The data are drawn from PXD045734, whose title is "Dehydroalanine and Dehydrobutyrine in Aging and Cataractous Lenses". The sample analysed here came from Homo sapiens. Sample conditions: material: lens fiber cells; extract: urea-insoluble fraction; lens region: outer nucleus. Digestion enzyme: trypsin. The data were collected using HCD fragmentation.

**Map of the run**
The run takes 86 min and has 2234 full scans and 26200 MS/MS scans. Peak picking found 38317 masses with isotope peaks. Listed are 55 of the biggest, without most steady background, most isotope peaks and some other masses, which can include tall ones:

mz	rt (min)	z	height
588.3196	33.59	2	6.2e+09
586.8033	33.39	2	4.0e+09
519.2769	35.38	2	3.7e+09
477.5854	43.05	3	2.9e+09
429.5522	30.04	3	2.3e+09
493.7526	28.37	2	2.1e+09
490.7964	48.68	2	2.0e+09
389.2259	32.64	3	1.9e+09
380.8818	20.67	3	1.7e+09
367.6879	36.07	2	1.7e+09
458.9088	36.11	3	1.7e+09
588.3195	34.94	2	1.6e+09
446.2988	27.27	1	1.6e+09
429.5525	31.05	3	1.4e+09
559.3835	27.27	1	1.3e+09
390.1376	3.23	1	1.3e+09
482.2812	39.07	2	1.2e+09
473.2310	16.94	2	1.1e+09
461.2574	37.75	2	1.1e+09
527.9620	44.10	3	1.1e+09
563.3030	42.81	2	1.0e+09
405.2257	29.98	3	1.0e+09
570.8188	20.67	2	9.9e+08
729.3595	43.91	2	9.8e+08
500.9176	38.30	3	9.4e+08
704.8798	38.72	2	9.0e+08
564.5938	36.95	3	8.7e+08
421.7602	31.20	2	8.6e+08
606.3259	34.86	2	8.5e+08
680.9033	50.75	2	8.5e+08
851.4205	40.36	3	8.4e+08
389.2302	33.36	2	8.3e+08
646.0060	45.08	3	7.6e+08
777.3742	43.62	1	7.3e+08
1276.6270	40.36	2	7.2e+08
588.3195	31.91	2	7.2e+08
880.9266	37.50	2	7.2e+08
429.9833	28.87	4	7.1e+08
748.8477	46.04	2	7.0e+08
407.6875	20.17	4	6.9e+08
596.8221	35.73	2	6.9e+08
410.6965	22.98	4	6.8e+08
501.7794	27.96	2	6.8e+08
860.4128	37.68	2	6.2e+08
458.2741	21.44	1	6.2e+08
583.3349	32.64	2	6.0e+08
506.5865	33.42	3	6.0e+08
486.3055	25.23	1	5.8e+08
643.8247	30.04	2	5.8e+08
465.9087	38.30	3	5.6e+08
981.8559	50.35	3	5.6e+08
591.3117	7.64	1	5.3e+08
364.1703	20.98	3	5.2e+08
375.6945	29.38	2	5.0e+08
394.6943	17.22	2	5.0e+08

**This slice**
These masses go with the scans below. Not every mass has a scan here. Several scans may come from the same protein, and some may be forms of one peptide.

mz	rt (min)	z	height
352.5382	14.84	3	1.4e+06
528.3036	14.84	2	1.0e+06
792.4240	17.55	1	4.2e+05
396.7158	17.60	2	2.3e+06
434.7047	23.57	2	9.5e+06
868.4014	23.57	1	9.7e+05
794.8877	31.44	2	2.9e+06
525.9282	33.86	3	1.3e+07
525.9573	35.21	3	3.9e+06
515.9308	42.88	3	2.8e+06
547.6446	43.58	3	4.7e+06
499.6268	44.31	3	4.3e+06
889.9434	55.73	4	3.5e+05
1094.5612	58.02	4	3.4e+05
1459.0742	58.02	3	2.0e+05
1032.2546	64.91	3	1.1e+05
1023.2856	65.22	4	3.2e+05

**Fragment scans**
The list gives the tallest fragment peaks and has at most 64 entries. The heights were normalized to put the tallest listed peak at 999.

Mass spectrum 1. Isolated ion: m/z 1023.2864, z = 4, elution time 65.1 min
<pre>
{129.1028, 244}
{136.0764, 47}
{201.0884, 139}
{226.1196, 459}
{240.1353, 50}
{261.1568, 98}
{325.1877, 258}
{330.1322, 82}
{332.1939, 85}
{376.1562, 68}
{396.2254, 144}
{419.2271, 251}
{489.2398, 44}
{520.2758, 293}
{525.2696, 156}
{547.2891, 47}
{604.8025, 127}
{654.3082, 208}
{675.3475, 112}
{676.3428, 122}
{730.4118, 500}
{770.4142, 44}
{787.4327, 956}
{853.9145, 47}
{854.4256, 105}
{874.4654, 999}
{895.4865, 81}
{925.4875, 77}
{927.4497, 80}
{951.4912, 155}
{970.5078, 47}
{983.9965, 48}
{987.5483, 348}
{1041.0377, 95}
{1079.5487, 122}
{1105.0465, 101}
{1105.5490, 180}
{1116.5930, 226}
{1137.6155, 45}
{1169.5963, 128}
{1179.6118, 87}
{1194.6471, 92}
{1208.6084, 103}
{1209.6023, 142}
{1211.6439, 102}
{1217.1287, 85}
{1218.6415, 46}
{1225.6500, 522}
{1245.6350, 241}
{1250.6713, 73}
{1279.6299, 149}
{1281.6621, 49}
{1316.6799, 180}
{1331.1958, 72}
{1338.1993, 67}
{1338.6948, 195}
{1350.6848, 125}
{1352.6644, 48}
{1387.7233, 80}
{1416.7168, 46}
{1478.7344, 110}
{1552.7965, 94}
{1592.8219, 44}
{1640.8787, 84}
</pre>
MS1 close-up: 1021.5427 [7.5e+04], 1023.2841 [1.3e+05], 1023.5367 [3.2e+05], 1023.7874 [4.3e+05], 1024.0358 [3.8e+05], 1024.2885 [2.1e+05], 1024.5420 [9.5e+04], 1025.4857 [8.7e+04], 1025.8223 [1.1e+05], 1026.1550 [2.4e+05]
Peaks accounted for: 261.1568 y2 +NK, 332.1939 y3 +A, 419.2271 y4 +S, 520.2758 y5 +T, 730.4118 y7 +PL, 787.4327 y8 +G, 874.4654 y9 +S, 987.5483 y10 +I, 1116.5930 y11 +E, 1245.6350 y12 +E, 1316.6799 y13 +A, 1640.8787 y16 +PQV, 547.2891 b5, 675.3475 b6 +Q, 951.4912 b8 +LY, 1079.5487 b9 +Q, 1208.6084 b10 +E, 604.8025 b10²⁺, 1279.6299 b11 +A, 1350.6848 b12 +A, 1478.7344 b13 +Q, 853.9145 b15²⁺ +LD, 927.4497 b16²⁺ +M[Oxidation], 983.9965 b17²⁺ +L, 1105.0465 b19²⁺ +LE, 1225.6500 b21²⁺ +KL, 1338.1993 b23²⁺ +PQ, 1387.7233 b24²⁺ +V, 925.4875 b24³⁺, 129.1028 y1-H2O, 970.5078 y10-NH3, 770.4142 b7-H2O, 1217.1287 b21-NH3²⁺, 201.0884 internal AE, 226.1196 internal PQ, 325.1877 internal PQV, 330.1322 internal AEE, 376.1562 internal LDM[Oxidation], 396.2254 internal PQVA, 489.2398 internal LDM[Oxidation]L, 525.2696 internal PQVAE, 654.3082 internal PQVAEE, 136.0764 Imm-Y, 1105.5490 b19²⁺ 13C, 1209.6023 b10 13C, 1338.6948 b23²⁺ 13C
ID: KAEAFQLYQEAAQLDM[Oxidation]LLEKLPQVAEEISGPLTSANK [0.99]

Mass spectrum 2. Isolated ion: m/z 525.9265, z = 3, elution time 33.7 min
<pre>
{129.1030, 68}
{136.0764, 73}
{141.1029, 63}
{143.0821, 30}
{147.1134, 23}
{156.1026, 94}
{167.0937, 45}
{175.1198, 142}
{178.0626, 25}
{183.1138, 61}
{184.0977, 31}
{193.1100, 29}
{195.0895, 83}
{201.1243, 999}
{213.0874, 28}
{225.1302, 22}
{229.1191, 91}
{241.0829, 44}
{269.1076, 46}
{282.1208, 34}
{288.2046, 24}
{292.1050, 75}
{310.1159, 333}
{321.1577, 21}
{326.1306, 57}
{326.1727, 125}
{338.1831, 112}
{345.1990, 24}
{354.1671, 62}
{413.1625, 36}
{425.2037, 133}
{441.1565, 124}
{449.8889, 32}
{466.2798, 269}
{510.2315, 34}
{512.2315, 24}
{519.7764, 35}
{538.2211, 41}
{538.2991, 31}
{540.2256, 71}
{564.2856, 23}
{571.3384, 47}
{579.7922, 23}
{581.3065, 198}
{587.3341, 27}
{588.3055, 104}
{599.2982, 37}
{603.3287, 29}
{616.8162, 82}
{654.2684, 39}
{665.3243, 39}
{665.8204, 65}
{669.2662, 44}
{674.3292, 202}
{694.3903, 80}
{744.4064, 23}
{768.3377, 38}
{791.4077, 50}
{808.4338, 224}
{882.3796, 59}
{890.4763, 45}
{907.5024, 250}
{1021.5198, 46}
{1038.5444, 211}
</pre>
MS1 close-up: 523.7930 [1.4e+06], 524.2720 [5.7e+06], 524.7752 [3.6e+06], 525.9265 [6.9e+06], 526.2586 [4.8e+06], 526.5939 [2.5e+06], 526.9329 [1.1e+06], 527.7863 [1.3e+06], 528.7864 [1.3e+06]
Peaks accounted for: 175.1198 y1 +R, 338.1831 y2 +Y, 466.2798 y3 +K, 581.3065 y4 +D, 694.3903 y5 +L, 808.4338 y6 +N, 907.5024 y7 +V, 1038.5444 y8 +M, 519.7764 y8²⁺, 588.3055 y9²⁺ +H, 616.8162 y10²⁺ +G, 674.3292 y11²⁺ +D, 449.8889 y11³⁺, 229.1191 b2 +DI, 669.2662 b6, 768.3377 b7 +V, 882.3796 b8 +N, 321.1577 y2-NH3, 225.1302 y3-NH3²⁺, 564.2856 y4-NH3, 791.4077 y6-NH3, 890.4763 y7-NH3, 1021.5198 y8-NH3, 579.7922 y9-NH3²⁺, 665.3243 y11-H2O²⁺, 665.8204 y11-NH3²⁺, 201.1243 a2, 167.0937 internal GH-CO, 195.0895 internal GH, 269.1076 internal HM, 310.1159 internal DGH, 326.1306 internal GHM, 441.1565 internal DGHM, 136.0764 Imm-Y
ID: DIDGHMVNLDKYR [0.99]

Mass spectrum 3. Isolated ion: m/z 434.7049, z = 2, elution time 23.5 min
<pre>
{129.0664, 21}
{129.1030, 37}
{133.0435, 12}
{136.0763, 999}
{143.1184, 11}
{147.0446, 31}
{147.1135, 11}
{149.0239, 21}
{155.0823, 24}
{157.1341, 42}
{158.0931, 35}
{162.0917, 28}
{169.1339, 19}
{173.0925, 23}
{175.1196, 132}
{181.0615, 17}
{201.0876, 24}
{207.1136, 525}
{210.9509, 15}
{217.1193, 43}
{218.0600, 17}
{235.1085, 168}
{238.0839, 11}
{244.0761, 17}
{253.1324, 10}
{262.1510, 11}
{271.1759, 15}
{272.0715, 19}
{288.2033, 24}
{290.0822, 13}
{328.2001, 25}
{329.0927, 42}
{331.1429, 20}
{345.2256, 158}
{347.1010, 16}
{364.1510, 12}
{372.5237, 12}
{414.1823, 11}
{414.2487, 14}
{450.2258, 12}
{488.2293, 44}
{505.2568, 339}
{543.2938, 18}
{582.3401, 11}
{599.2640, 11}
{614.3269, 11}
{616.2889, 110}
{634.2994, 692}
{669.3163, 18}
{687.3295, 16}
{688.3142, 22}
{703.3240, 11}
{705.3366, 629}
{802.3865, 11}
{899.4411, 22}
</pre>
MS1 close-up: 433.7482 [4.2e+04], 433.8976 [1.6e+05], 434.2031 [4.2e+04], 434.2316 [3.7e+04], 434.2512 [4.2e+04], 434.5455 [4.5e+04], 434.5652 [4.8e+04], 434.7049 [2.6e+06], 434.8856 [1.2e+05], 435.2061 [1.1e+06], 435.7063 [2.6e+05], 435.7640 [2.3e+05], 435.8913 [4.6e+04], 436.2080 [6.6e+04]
Peaks accounted for: 175.1196 y1 +R, 288.2033 y2 +L, 345.2256 y3 +G, 505.2568 y4 +C[Carbamidomethyl], 253.1324 y4²⁺, 634.2994 y5 +E, 705.3366 y6 +A, 235.1085 b2 +YA, 364.1510 b3 +E, 158.0931 y1-NH3, 271.1759 y2-NH3, 328.2001 y3-NH3, 488.2293 y4-NH3, 616.2889 y5-H2O, 687.3295 y6-H2O, 688.3142 y6-NH3, 207.1136 a2, 173.0925 internal AE-CO, 201.0876 internal AE, 218.0600 internal C[Carbamidomethyl]G, 272.0715 internal EC[Carbamidomethyl]-H2O, 290.0822 internal EC[Carbamidomethyl], 329.0927 internal EC[Carbamidomethyl]G-H2O, 331.1429 internal C[Carbamidomethyl]GL, 347.1010 internal EC[Carbamidomethyl]G, 133.0435 Imm-C(cam), 136.0763 Imm-Y
ID: YAEC[Carbamidomethyl]GLR [0.99]

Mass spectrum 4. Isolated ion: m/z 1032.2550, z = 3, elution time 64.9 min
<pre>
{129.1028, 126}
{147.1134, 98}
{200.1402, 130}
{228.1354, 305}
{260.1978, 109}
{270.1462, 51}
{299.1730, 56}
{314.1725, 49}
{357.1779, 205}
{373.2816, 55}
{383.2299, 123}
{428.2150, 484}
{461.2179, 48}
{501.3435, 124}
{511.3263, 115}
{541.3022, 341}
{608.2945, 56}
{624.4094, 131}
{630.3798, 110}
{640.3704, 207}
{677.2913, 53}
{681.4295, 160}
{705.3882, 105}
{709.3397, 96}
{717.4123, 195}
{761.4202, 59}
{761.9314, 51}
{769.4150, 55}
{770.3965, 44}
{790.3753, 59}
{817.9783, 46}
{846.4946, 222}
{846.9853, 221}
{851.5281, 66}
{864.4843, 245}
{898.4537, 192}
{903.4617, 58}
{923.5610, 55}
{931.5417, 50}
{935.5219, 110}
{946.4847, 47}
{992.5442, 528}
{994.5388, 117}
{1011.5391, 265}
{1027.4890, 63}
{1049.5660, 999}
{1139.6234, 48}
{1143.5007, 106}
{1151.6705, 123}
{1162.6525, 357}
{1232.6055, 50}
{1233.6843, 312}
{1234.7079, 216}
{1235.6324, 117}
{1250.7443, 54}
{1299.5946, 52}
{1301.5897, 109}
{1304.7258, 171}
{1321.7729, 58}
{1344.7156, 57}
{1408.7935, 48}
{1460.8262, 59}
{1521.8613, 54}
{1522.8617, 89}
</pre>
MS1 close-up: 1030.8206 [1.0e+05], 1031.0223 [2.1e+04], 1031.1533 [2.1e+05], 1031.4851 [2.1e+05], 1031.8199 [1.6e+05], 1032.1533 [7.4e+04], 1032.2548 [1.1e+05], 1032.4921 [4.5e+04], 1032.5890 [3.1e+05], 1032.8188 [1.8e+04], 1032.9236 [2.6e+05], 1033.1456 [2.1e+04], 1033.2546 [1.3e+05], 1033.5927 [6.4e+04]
Peaks accounted for: 147.1134 y1 +K, 260.1978 y2 +L, 373.2816 y3 +I, 501.3435 y4 +Q, 630.3798 y5 +E, 717.4123 y6 +S, 864.4843 y7 +F, 935.5219 y8 +A, 992.5442 y9 +G, 1049.5660 y10 +G, 1162.6525 y11 +I, 1233.6843 y12 +A, 1304.7258 y13 +A, 1460.8262 y15 +GV, 228.1354 b2 +NL, 357.1779 b3 +E, 428.2150 b4 +A, 541.3022 b5 +I, 640.3704 b6 +V, 769.4150 b7 +Q[Deamidated], 898.4537 b8 +E, 1011.5391 b9 +I, 1139.6234 b10 +K, 1408.7935 b13 +PTA, 1521.8613 b14 +L, 817.9783 b15²⁺ +I, 846.4946 b16²⁺ +G, 931.5417 b18²⁺ +VA, 129.1028 y1-H2O, 200.1402 a2, 270.1462 internal PTA, 299.1730 internal GVAA, 314.1725 internal LEA, 383.2299 internal PTAL, 1522.8617 b14 13C
ID: NLEAIVQ[Deamidated]EIKPTALIGVAAIGGAFSEQILK [0.98]

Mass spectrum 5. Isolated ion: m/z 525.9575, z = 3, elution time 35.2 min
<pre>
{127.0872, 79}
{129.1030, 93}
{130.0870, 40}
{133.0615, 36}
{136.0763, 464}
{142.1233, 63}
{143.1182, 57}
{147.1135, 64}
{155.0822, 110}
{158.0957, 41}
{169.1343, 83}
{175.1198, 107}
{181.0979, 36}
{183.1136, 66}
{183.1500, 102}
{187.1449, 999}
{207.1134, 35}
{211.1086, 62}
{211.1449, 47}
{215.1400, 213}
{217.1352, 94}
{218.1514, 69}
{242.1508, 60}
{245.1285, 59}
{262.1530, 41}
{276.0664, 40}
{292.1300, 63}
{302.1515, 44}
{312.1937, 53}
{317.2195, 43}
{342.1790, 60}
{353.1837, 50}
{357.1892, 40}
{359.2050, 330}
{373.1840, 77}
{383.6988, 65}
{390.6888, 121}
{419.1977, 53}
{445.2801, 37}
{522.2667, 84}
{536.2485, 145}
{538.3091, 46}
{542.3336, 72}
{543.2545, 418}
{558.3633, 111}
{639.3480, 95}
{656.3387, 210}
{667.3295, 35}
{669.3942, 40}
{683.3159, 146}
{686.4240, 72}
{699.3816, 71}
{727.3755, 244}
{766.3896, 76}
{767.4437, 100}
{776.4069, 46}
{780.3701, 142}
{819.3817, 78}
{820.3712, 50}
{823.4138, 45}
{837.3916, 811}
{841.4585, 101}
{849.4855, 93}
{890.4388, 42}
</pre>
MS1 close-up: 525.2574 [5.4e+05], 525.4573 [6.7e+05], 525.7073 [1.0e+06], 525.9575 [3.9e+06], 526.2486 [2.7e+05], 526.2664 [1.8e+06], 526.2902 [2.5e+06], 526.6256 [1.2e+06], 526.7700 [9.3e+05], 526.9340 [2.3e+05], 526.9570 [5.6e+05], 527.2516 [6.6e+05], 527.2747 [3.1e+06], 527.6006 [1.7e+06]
Peaks accounted for: 147.1135 y1 +K, 218.1514 y2 +A, 317.2195 y3 +V, 445.2801 y4 +Q, 558.3633 y5 +L, 686.4240 y6 +Q, 849.4855 y7 +Y, 357.1892 b3 +RAQ[Deamidated], 543.2545 b5 +AD, 656.3387 b6 +L, 727.3755 b7 +A, 890.4388 b8 +Y, 129.1030 y1-H2O, 130.0870 y1-NH3, 669.3942 y6-NH3, 699.3816 a7, 136.0763 Imm-Y
ID: RAQ[Deamidated]ADLAYQLQVAK [0.98]

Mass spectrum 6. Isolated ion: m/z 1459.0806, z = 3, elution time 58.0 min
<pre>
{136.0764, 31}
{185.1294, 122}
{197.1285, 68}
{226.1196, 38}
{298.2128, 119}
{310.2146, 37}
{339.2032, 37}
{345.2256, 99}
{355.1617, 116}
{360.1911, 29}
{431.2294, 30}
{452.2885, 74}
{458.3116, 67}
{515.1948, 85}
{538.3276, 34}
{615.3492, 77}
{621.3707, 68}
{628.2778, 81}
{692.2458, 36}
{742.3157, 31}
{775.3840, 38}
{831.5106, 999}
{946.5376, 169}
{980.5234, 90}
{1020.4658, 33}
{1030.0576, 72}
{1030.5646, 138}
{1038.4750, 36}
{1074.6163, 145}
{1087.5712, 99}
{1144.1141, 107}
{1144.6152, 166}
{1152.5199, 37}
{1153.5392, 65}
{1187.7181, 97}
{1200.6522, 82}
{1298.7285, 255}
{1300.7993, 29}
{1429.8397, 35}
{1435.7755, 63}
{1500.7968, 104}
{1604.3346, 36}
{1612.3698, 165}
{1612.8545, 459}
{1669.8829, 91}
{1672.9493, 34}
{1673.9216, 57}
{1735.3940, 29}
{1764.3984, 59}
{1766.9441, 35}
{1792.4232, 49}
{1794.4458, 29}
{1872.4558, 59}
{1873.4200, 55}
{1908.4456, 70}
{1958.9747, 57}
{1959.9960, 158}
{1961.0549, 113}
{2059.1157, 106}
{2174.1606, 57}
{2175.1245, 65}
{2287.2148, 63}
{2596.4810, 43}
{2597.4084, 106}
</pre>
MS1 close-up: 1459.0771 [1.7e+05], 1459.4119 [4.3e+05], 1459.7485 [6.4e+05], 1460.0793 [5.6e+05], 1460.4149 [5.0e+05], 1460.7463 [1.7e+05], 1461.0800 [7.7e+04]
Peaks accounted for: 345.2256 y3 +GLR, 458.3116 y4 +I, 621.3707 y5 +Y, 831.5106 y7 +PL, 946.5376 y8 +D, 1187.7181 y10 +LK, 1300.7993 y11 +L, 1429.8397 y12 +E, 1672.9493 y14 +NE, 980.5234 y17²⁺ +GTE, 2059.1157 y18 +V, 1030.0576 y18²⁺, 2174.1606 y19 +D, 1087.5712 y19²⁺, 2287.2148 y20 +L, 1144.1141 y20²⁺, 1200.6522 y21²⁺ +I, 1298.7285 y23²⁺ +PV, 1612.3698 y28²⁺, 185.1294 b2 +LA, 298.2128 b3 +L, 1038.4750 b10, 1152.5199 b11 +N, 615.3492 b6-H2O, 775.3840 b7-H2O, 1020.4658 b10-H2O, 197.1285 internal PV, 226.1196 internal PQ, 310.2146 internal LPV, 355.1617 internal PQE, 515.1948 internal PQEC[Carbamidomethyl], 538.3276 internal PVILD, 628.2778 internal PQEC[Carbamidomethyl]L, 136.0764 Imm-Y, 1030.5646 y18²⁺ 13C, 1144.6152 y20²⁺ 13C
ID: LALYTAC[Carbamidomethyl]GGMNPQEC[Carbamidomethyl]LPVILDVGTENEELLKDPLYIGLR [0.99]

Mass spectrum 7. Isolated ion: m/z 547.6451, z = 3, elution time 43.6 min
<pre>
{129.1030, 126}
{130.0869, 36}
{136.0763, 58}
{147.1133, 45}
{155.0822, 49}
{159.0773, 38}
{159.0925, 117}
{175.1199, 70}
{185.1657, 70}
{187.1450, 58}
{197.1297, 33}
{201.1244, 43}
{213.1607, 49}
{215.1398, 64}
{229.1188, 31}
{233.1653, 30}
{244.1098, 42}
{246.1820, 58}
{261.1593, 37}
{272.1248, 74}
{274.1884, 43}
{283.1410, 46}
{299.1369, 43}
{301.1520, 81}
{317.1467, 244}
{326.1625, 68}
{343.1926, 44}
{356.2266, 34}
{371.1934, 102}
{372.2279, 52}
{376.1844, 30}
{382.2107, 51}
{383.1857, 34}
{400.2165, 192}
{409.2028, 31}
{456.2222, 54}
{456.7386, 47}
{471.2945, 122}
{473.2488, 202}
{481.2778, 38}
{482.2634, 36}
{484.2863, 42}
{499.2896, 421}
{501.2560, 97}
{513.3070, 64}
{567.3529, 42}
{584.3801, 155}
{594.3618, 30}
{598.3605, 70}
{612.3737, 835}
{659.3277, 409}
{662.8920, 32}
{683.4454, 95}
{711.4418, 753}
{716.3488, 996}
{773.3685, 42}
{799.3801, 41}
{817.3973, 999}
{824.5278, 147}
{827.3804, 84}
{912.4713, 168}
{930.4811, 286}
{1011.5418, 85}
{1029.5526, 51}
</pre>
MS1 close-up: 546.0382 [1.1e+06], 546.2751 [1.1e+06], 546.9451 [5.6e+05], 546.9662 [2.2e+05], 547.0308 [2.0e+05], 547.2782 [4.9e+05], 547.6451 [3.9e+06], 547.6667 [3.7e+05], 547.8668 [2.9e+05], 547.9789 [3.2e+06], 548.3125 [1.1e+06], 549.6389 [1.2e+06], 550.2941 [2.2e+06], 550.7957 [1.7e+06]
Peaks accounted for: 317.1467 y4, 473.2488 y5 +R, 659.3277 y6 +W, 716.3488 y7 +G, 817.3973 y8 +T, 409.2028 y8²⁺, 930.4811 y9 +L, 1029.5526 y10 +V, 301.1520 b3 +KGD, 400.2165 b4 +V, 499.2896 b5 +V, 612.3737 b6 +I, 711.4418 b7 +V, 356.2266 b7²⁺, 824.5278 b8 +L, 662.8920 b12²⁺, 299.1369 y4-H2O, 456.2222 y5-NH3, 799.3801 y8-H2O, 912.4713 y9-H2O, 456.7386 y9-H2O²⁺, 1011.5418 y10-H2O, 283.1410 b3-H2O, 382.2107 b4-H2O, 481.2778 b5-H2O, 482.2634 b5-NH3, 594.3618 b6-H2O, 372.2279 a4, 471.2945 a5, 584.3801 a6, 683.4454 a7, 155.0822 internal PG, 159.0773 internal TG, 185.1657 internal VI-CO, 187.1450 internal LT-CO, 197.1297 internal LT-H2O, 213.1607 internal VI, 215.1398 internal LT, 244.1098 internal GW, 272.1248 internal GDV, 371.1934 internal GDVV, 501.2560 internal TGWR, 159.0925 Imm-W
ID: KGDVVIVLTGWRPGSG [0.99]

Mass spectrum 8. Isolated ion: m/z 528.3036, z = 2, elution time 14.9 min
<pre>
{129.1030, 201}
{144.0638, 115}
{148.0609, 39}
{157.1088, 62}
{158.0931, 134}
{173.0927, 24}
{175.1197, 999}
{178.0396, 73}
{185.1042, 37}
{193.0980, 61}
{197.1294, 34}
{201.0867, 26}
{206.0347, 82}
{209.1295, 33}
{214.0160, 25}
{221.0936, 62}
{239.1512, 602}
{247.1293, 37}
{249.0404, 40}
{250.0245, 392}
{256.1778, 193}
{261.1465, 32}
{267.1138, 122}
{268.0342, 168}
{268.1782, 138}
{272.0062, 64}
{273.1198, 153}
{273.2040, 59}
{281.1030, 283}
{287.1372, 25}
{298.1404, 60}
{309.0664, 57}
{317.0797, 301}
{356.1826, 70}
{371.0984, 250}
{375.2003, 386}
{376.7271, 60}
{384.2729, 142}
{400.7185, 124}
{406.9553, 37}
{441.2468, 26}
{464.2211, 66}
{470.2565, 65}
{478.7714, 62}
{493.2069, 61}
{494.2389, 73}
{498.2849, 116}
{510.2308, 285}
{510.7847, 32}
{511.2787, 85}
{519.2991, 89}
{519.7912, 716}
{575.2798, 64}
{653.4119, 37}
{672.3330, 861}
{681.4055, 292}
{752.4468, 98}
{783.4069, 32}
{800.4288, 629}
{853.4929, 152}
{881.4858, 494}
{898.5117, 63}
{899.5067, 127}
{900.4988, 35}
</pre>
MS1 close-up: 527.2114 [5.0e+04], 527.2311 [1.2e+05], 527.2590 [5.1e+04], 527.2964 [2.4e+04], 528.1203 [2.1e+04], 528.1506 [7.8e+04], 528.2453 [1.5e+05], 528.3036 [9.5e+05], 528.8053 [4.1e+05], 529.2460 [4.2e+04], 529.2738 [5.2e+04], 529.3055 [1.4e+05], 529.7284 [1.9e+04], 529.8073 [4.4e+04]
Peaks accounted for: 175.1197 y1 +R, 375.2003 y3 +AE, 575.2798 y5 +AE, 672.3330 y6 +P, 800.4288 y7 +K, 400.7185 y7²⁺, 478.7714 y8²⁺ +R, 256.1778 b2 +VR, 384.2729 b3 +K, 681.4055 b6 +PAE, 752.4468 b7 +A, 376.7271 b7²⁺, 881.4858 b8 +E, 441.2468 b8²⁺, 157.1088 y1-H2O, 158.0931 y1-NH3, 287.1372 y2-NH3, 783.4069 y7-NH3, 470.2565 y8-NH3²⁺, 239.1512 b2-NH3, 653.4119 a6, 853.4929 a8, 519.2991 prec-H2O²⁺, 519.7912 prec-NH3²⁺, 173.0927 internal AE-CO, 201.0867 internal AE, 298.1404 internal PAE
ID: VRKPAEAER [0.99]

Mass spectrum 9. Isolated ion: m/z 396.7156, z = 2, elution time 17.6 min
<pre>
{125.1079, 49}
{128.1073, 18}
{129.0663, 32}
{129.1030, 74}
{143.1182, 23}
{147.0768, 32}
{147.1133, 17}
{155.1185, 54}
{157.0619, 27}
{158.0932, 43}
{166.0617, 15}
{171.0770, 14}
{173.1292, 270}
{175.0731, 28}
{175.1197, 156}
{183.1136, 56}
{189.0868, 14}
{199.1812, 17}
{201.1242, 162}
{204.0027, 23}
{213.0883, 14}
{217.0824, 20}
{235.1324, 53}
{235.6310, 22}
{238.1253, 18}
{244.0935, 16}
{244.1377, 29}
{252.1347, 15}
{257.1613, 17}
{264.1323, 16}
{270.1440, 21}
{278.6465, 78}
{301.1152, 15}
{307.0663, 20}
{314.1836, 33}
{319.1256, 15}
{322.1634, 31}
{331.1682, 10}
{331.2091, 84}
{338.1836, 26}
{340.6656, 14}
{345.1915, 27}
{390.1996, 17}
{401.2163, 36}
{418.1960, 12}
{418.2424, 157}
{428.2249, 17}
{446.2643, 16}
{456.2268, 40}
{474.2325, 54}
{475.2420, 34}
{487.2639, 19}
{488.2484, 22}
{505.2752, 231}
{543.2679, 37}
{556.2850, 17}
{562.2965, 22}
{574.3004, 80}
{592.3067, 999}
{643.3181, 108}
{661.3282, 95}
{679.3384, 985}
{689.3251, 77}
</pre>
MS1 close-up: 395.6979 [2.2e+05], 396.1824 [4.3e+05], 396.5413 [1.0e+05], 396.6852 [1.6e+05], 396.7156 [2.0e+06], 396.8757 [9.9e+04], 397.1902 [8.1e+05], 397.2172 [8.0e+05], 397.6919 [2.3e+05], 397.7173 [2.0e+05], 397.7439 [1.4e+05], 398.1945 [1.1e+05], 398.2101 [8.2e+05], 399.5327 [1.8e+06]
Peaks accounted for: 175.1197 y1 +R, 331.2091 y3 +GV, 418.2424 y4 +S, 505.2752 y5 +S, 592.3067 y6 +S, 679.3384 y7 +S, 201.1242 b2 +LS, 158.0932 y1-NH3, 257.1613 y2-NH3, 314.1836 y3-NH3, 401.2163 y4-NH3, 487.2639 y5-H2O, 488.2484 y5-NH3, 244.1377 y5-H2O²⁺, 574.3004 y6-H2O, 661.3282 y7-H2O, 331.1682 y7-H2O²⁺, 183.1136 b2-H2O, 270.1440 b3-H2O, 173.1292 a2, 147.0768 internal SS-CO, 157.0619 internal SS-H2O, 175.0731 internal SS, 319.1256 internal SSSG
ID: LSSSSGVR [0.99]

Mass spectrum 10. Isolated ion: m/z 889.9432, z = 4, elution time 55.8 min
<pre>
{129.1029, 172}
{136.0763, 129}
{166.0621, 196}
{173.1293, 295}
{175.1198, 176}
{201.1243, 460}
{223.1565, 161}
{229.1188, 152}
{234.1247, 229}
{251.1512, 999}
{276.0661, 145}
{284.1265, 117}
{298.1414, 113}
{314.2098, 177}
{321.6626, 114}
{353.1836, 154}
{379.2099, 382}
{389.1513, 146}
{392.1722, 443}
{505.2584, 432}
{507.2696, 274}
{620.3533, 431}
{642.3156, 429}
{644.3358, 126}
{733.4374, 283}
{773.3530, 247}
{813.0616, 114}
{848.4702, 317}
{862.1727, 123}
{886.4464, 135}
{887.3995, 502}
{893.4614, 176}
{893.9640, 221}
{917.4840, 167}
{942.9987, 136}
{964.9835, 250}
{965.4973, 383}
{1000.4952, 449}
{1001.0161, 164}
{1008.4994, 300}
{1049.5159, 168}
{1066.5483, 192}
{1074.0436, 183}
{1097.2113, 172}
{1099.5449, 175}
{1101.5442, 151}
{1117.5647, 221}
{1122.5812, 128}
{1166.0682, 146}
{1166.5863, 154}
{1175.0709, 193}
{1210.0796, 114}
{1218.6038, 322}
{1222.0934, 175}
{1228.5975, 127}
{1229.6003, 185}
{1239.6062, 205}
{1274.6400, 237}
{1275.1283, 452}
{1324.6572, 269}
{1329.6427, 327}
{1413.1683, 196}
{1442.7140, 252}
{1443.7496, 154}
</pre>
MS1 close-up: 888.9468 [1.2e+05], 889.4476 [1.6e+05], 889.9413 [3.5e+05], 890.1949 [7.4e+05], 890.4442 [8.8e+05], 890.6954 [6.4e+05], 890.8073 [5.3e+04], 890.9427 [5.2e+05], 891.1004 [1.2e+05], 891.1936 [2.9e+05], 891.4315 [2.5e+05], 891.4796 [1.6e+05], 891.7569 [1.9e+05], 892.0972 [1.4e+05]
Peaks accounted for: 175.1198 y1 +R, 392.1722 y3 +GC[Carbamidomethyl], 505.2584 y4 +L, 642.3156 y5 +H, 321.6626 y5²⁺, 773.3530 y6 +M, 887.3995 y7 +N, 1000.4952 y8 +L, 1099.5449 y9 +V, 1228.5975 y10 +E, 1329.6427 y11 +T, 1442.7140 y12 +L, 893.4614 y15²⁺ +TNK, 942.9987 y16²⁺ +V, 1074.0436 y18²⁺ +FD, 1117.5647 y19²⁺ +S, 1175.0709 y20²⁺ +D, 1218.6038 y21²⁺ +S, 1275.1283 y22²⁺ +L, 251.1512 b2 +LH, 379.2099 b3 +Q, 507.2696 b4 +Q, 620.3533 b5 +L, 733.4374 b6 +L, 848.4702 b7 +D, 1008.4994 b8 +C[Carbamidomethyl], 1229.6003 b21²⁺, 1166.0682 y20-H2O²⁺, 1210.0796 y21-NH3²⁺, 1049.5159 b18-NH3²⁺, 223.1565 a2, 173.1293 internal LS-CO, 201.1243 internal LS, 229.1188 internal LD, 276.0661 internal DC[Carbamidomethyl], 389.1513 internal LDC[Carbamidomethyl], 893.9640 y15²⁺ 13C
ID: LHQQLLDC[Carbamidomethyl]LSDSFDVTNKLTEVLNMHLGC[Carbamidomethyl]R [0.99]

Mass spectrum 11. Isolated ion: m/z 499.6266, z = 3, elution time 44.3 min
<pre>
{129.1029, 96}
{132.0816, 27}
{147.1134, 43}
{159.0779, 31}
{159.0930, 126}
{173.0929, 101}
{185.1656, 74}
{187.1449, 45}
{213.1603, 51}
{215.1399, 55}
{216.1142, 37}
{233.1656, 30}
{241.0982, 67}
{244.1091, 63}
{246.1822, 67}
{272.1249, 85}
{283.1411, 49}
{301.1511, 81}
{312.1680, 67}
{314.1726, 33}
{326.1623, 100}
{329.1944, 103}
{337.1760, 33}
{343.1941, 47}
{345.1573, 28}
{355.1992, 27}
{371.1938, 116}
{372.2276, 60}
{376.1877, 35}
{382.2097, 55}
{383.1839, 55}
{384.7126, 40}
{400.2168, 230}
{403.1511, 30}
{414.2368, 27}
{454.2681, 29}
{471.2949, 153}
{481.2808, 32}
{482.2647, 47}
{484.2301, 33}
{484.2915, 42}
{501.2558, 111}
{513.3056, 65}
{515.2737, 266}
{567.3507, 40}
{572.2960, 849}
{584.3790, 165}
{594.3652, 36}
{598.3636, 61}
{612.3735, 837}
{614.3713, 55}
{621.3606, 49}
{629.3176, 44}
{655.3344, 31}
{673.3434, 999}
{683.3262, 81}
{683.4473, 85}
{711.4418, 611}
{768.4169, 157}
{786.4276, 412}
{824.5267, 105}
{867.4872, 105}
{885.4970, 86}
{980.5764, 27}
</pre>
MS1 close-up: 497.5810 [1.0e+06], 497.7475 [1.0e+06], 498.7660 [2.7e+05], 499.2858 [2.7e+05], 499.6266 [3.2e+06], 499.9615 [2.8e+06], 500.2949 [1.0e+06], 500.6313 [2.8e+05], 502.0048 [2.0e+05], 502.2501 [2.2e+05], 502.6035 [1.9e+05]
Against scan 7, this peptide measures about 144.06 Da lighter. The peaks in common include scan 7's b3, b4, b6, b7 and b8. Moved by the same mass: scan 7's y4 to 173.0929 (y2 here), y5 to 329.1944 (y3 here), y6 to 515.2737 (y4 here), y7 to 572.2960 (y5 here), y8 to 673.3434 (y6 here).
Peaks accounted for: 173.0929 y2 +PG, 329.1944 y3 +R, 515.2737 y4 +W, 572.2960 y5 +G, 673.3434 y6 +T, 337.1760 y6²⁺, 786.4276 y7 +L, 885.4970 y8 +V, 301.1511 b3 +KGD, 400.2168 b4 +V, 612.3735 b6 +VI, 711.4418 b7 +V, 824.5267 b8 +L, 312.1680 y3-NH3, 655.3344 y6-H2O, 768.4169 y7-H2O, 384.7126 y7-H2O²⁺, 867.4872 y8-H2O, 980.5764 y9-H2O, 283.1411 b3-H2O, 382.2097 b4-H2O, 481.2808 b5-H2O, 482.2647 b5-NH3, 594.3652 b6-H2O, 372.2276 a4, 584.3790 a6, 683.4473 a7, 159.0779 internal TG, 185.1656 internal VI-CO, 187.1449 internal LT-CO, 213.1603 internal VI, 215.1399 internal LT, 216.1142 internal GW-CO, 244.1091 internal GW, 272.1249 internal GDV, 314.1726 internal DVV, 345.1573 internal TGW, 371.1938 internal GDVV, 501.2558 internal TGWR, 159.0930 Imm-W
ID: KGDVVIVLTGWRPG [0.99]

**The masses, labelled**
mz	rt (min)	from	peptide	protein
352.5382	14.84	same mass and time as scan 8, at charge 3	VRKPAEAER	FLOT1
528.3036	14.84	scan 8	VRKPAEAER	FLOT1
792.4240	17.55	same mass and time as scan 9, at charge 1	LSSSSGVR	PGM5
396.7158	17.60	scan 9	LSSSSGVR	PGM5
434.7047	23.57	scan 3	YAEC[Carbamidomethyl]GLR	GPX4
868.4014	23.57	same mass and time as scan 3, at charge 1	YAEC[Carbamidomethyl]GLR	GPX4
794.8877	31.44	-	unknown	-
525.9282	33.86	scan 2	DIDGHMVNLDKYR	GPX4
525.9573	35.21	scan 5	RAQ[Deamidated]ADLAYQLQVAK	FLOT1
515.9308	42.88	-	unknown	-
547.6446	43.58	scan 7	KGDVVIVLTGWRPGSG	PKM
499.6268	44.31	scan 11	KGDVVIVLTGWRPG	PKM
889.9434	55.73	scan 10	LHQQLLDC[Carbamidomethyl]LSDSFDVTNKLTEVLNMHLGC[Carbamidomethyl]R	SMCO3
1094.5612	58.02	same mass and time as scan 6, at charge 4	LALYTAC[Carbamidomethyl]GGMNPQEC[Carbamidomethyl]LPVILDVGTENEELLKDPLYIGLR	ME1
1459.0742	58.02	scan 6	LALYTAC[Carbamidomethyl]GGMNPQEC[Carbamidomethyl]LPVILDVGTENEELLKDPLYIGLR	ME1
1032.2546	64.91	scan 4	NLEAIVQ[Deamidated]EIKPTALIGVAAIGGAFSEQILK	ME1
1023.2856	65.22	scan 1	KAEAFQLYQEAAQLDM[Oxidation]LLEKLPQVAEEISGPLTSANK	FLOT1

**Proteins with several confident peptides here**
- Scans 1, 5 and 8: 3 peptides of Flotillin-1 (FLOT1, O75955). These scans cover residues 231-244, 283-291 and 341-377 of its 427 residues.
- Scans 2 and 3: 2 peptides of Phospholipid hydroperoxide glutathione peroxidase GPX4 (GPX4, P36969). These scans cover residues 48-60 and 90-96 of its 197 residues.
- Scans 4 and 6: 2 peptides of NADP-dependent malic enzyme (ME1, P48163). These scans cover residues 174-212 and 363-392 of its 572 residues.
- Scans 7 and 11: 2 peptides of Pyruvate kinase PKM (PKM, P14618). These scans cover residues 505-520 of its 531 residues.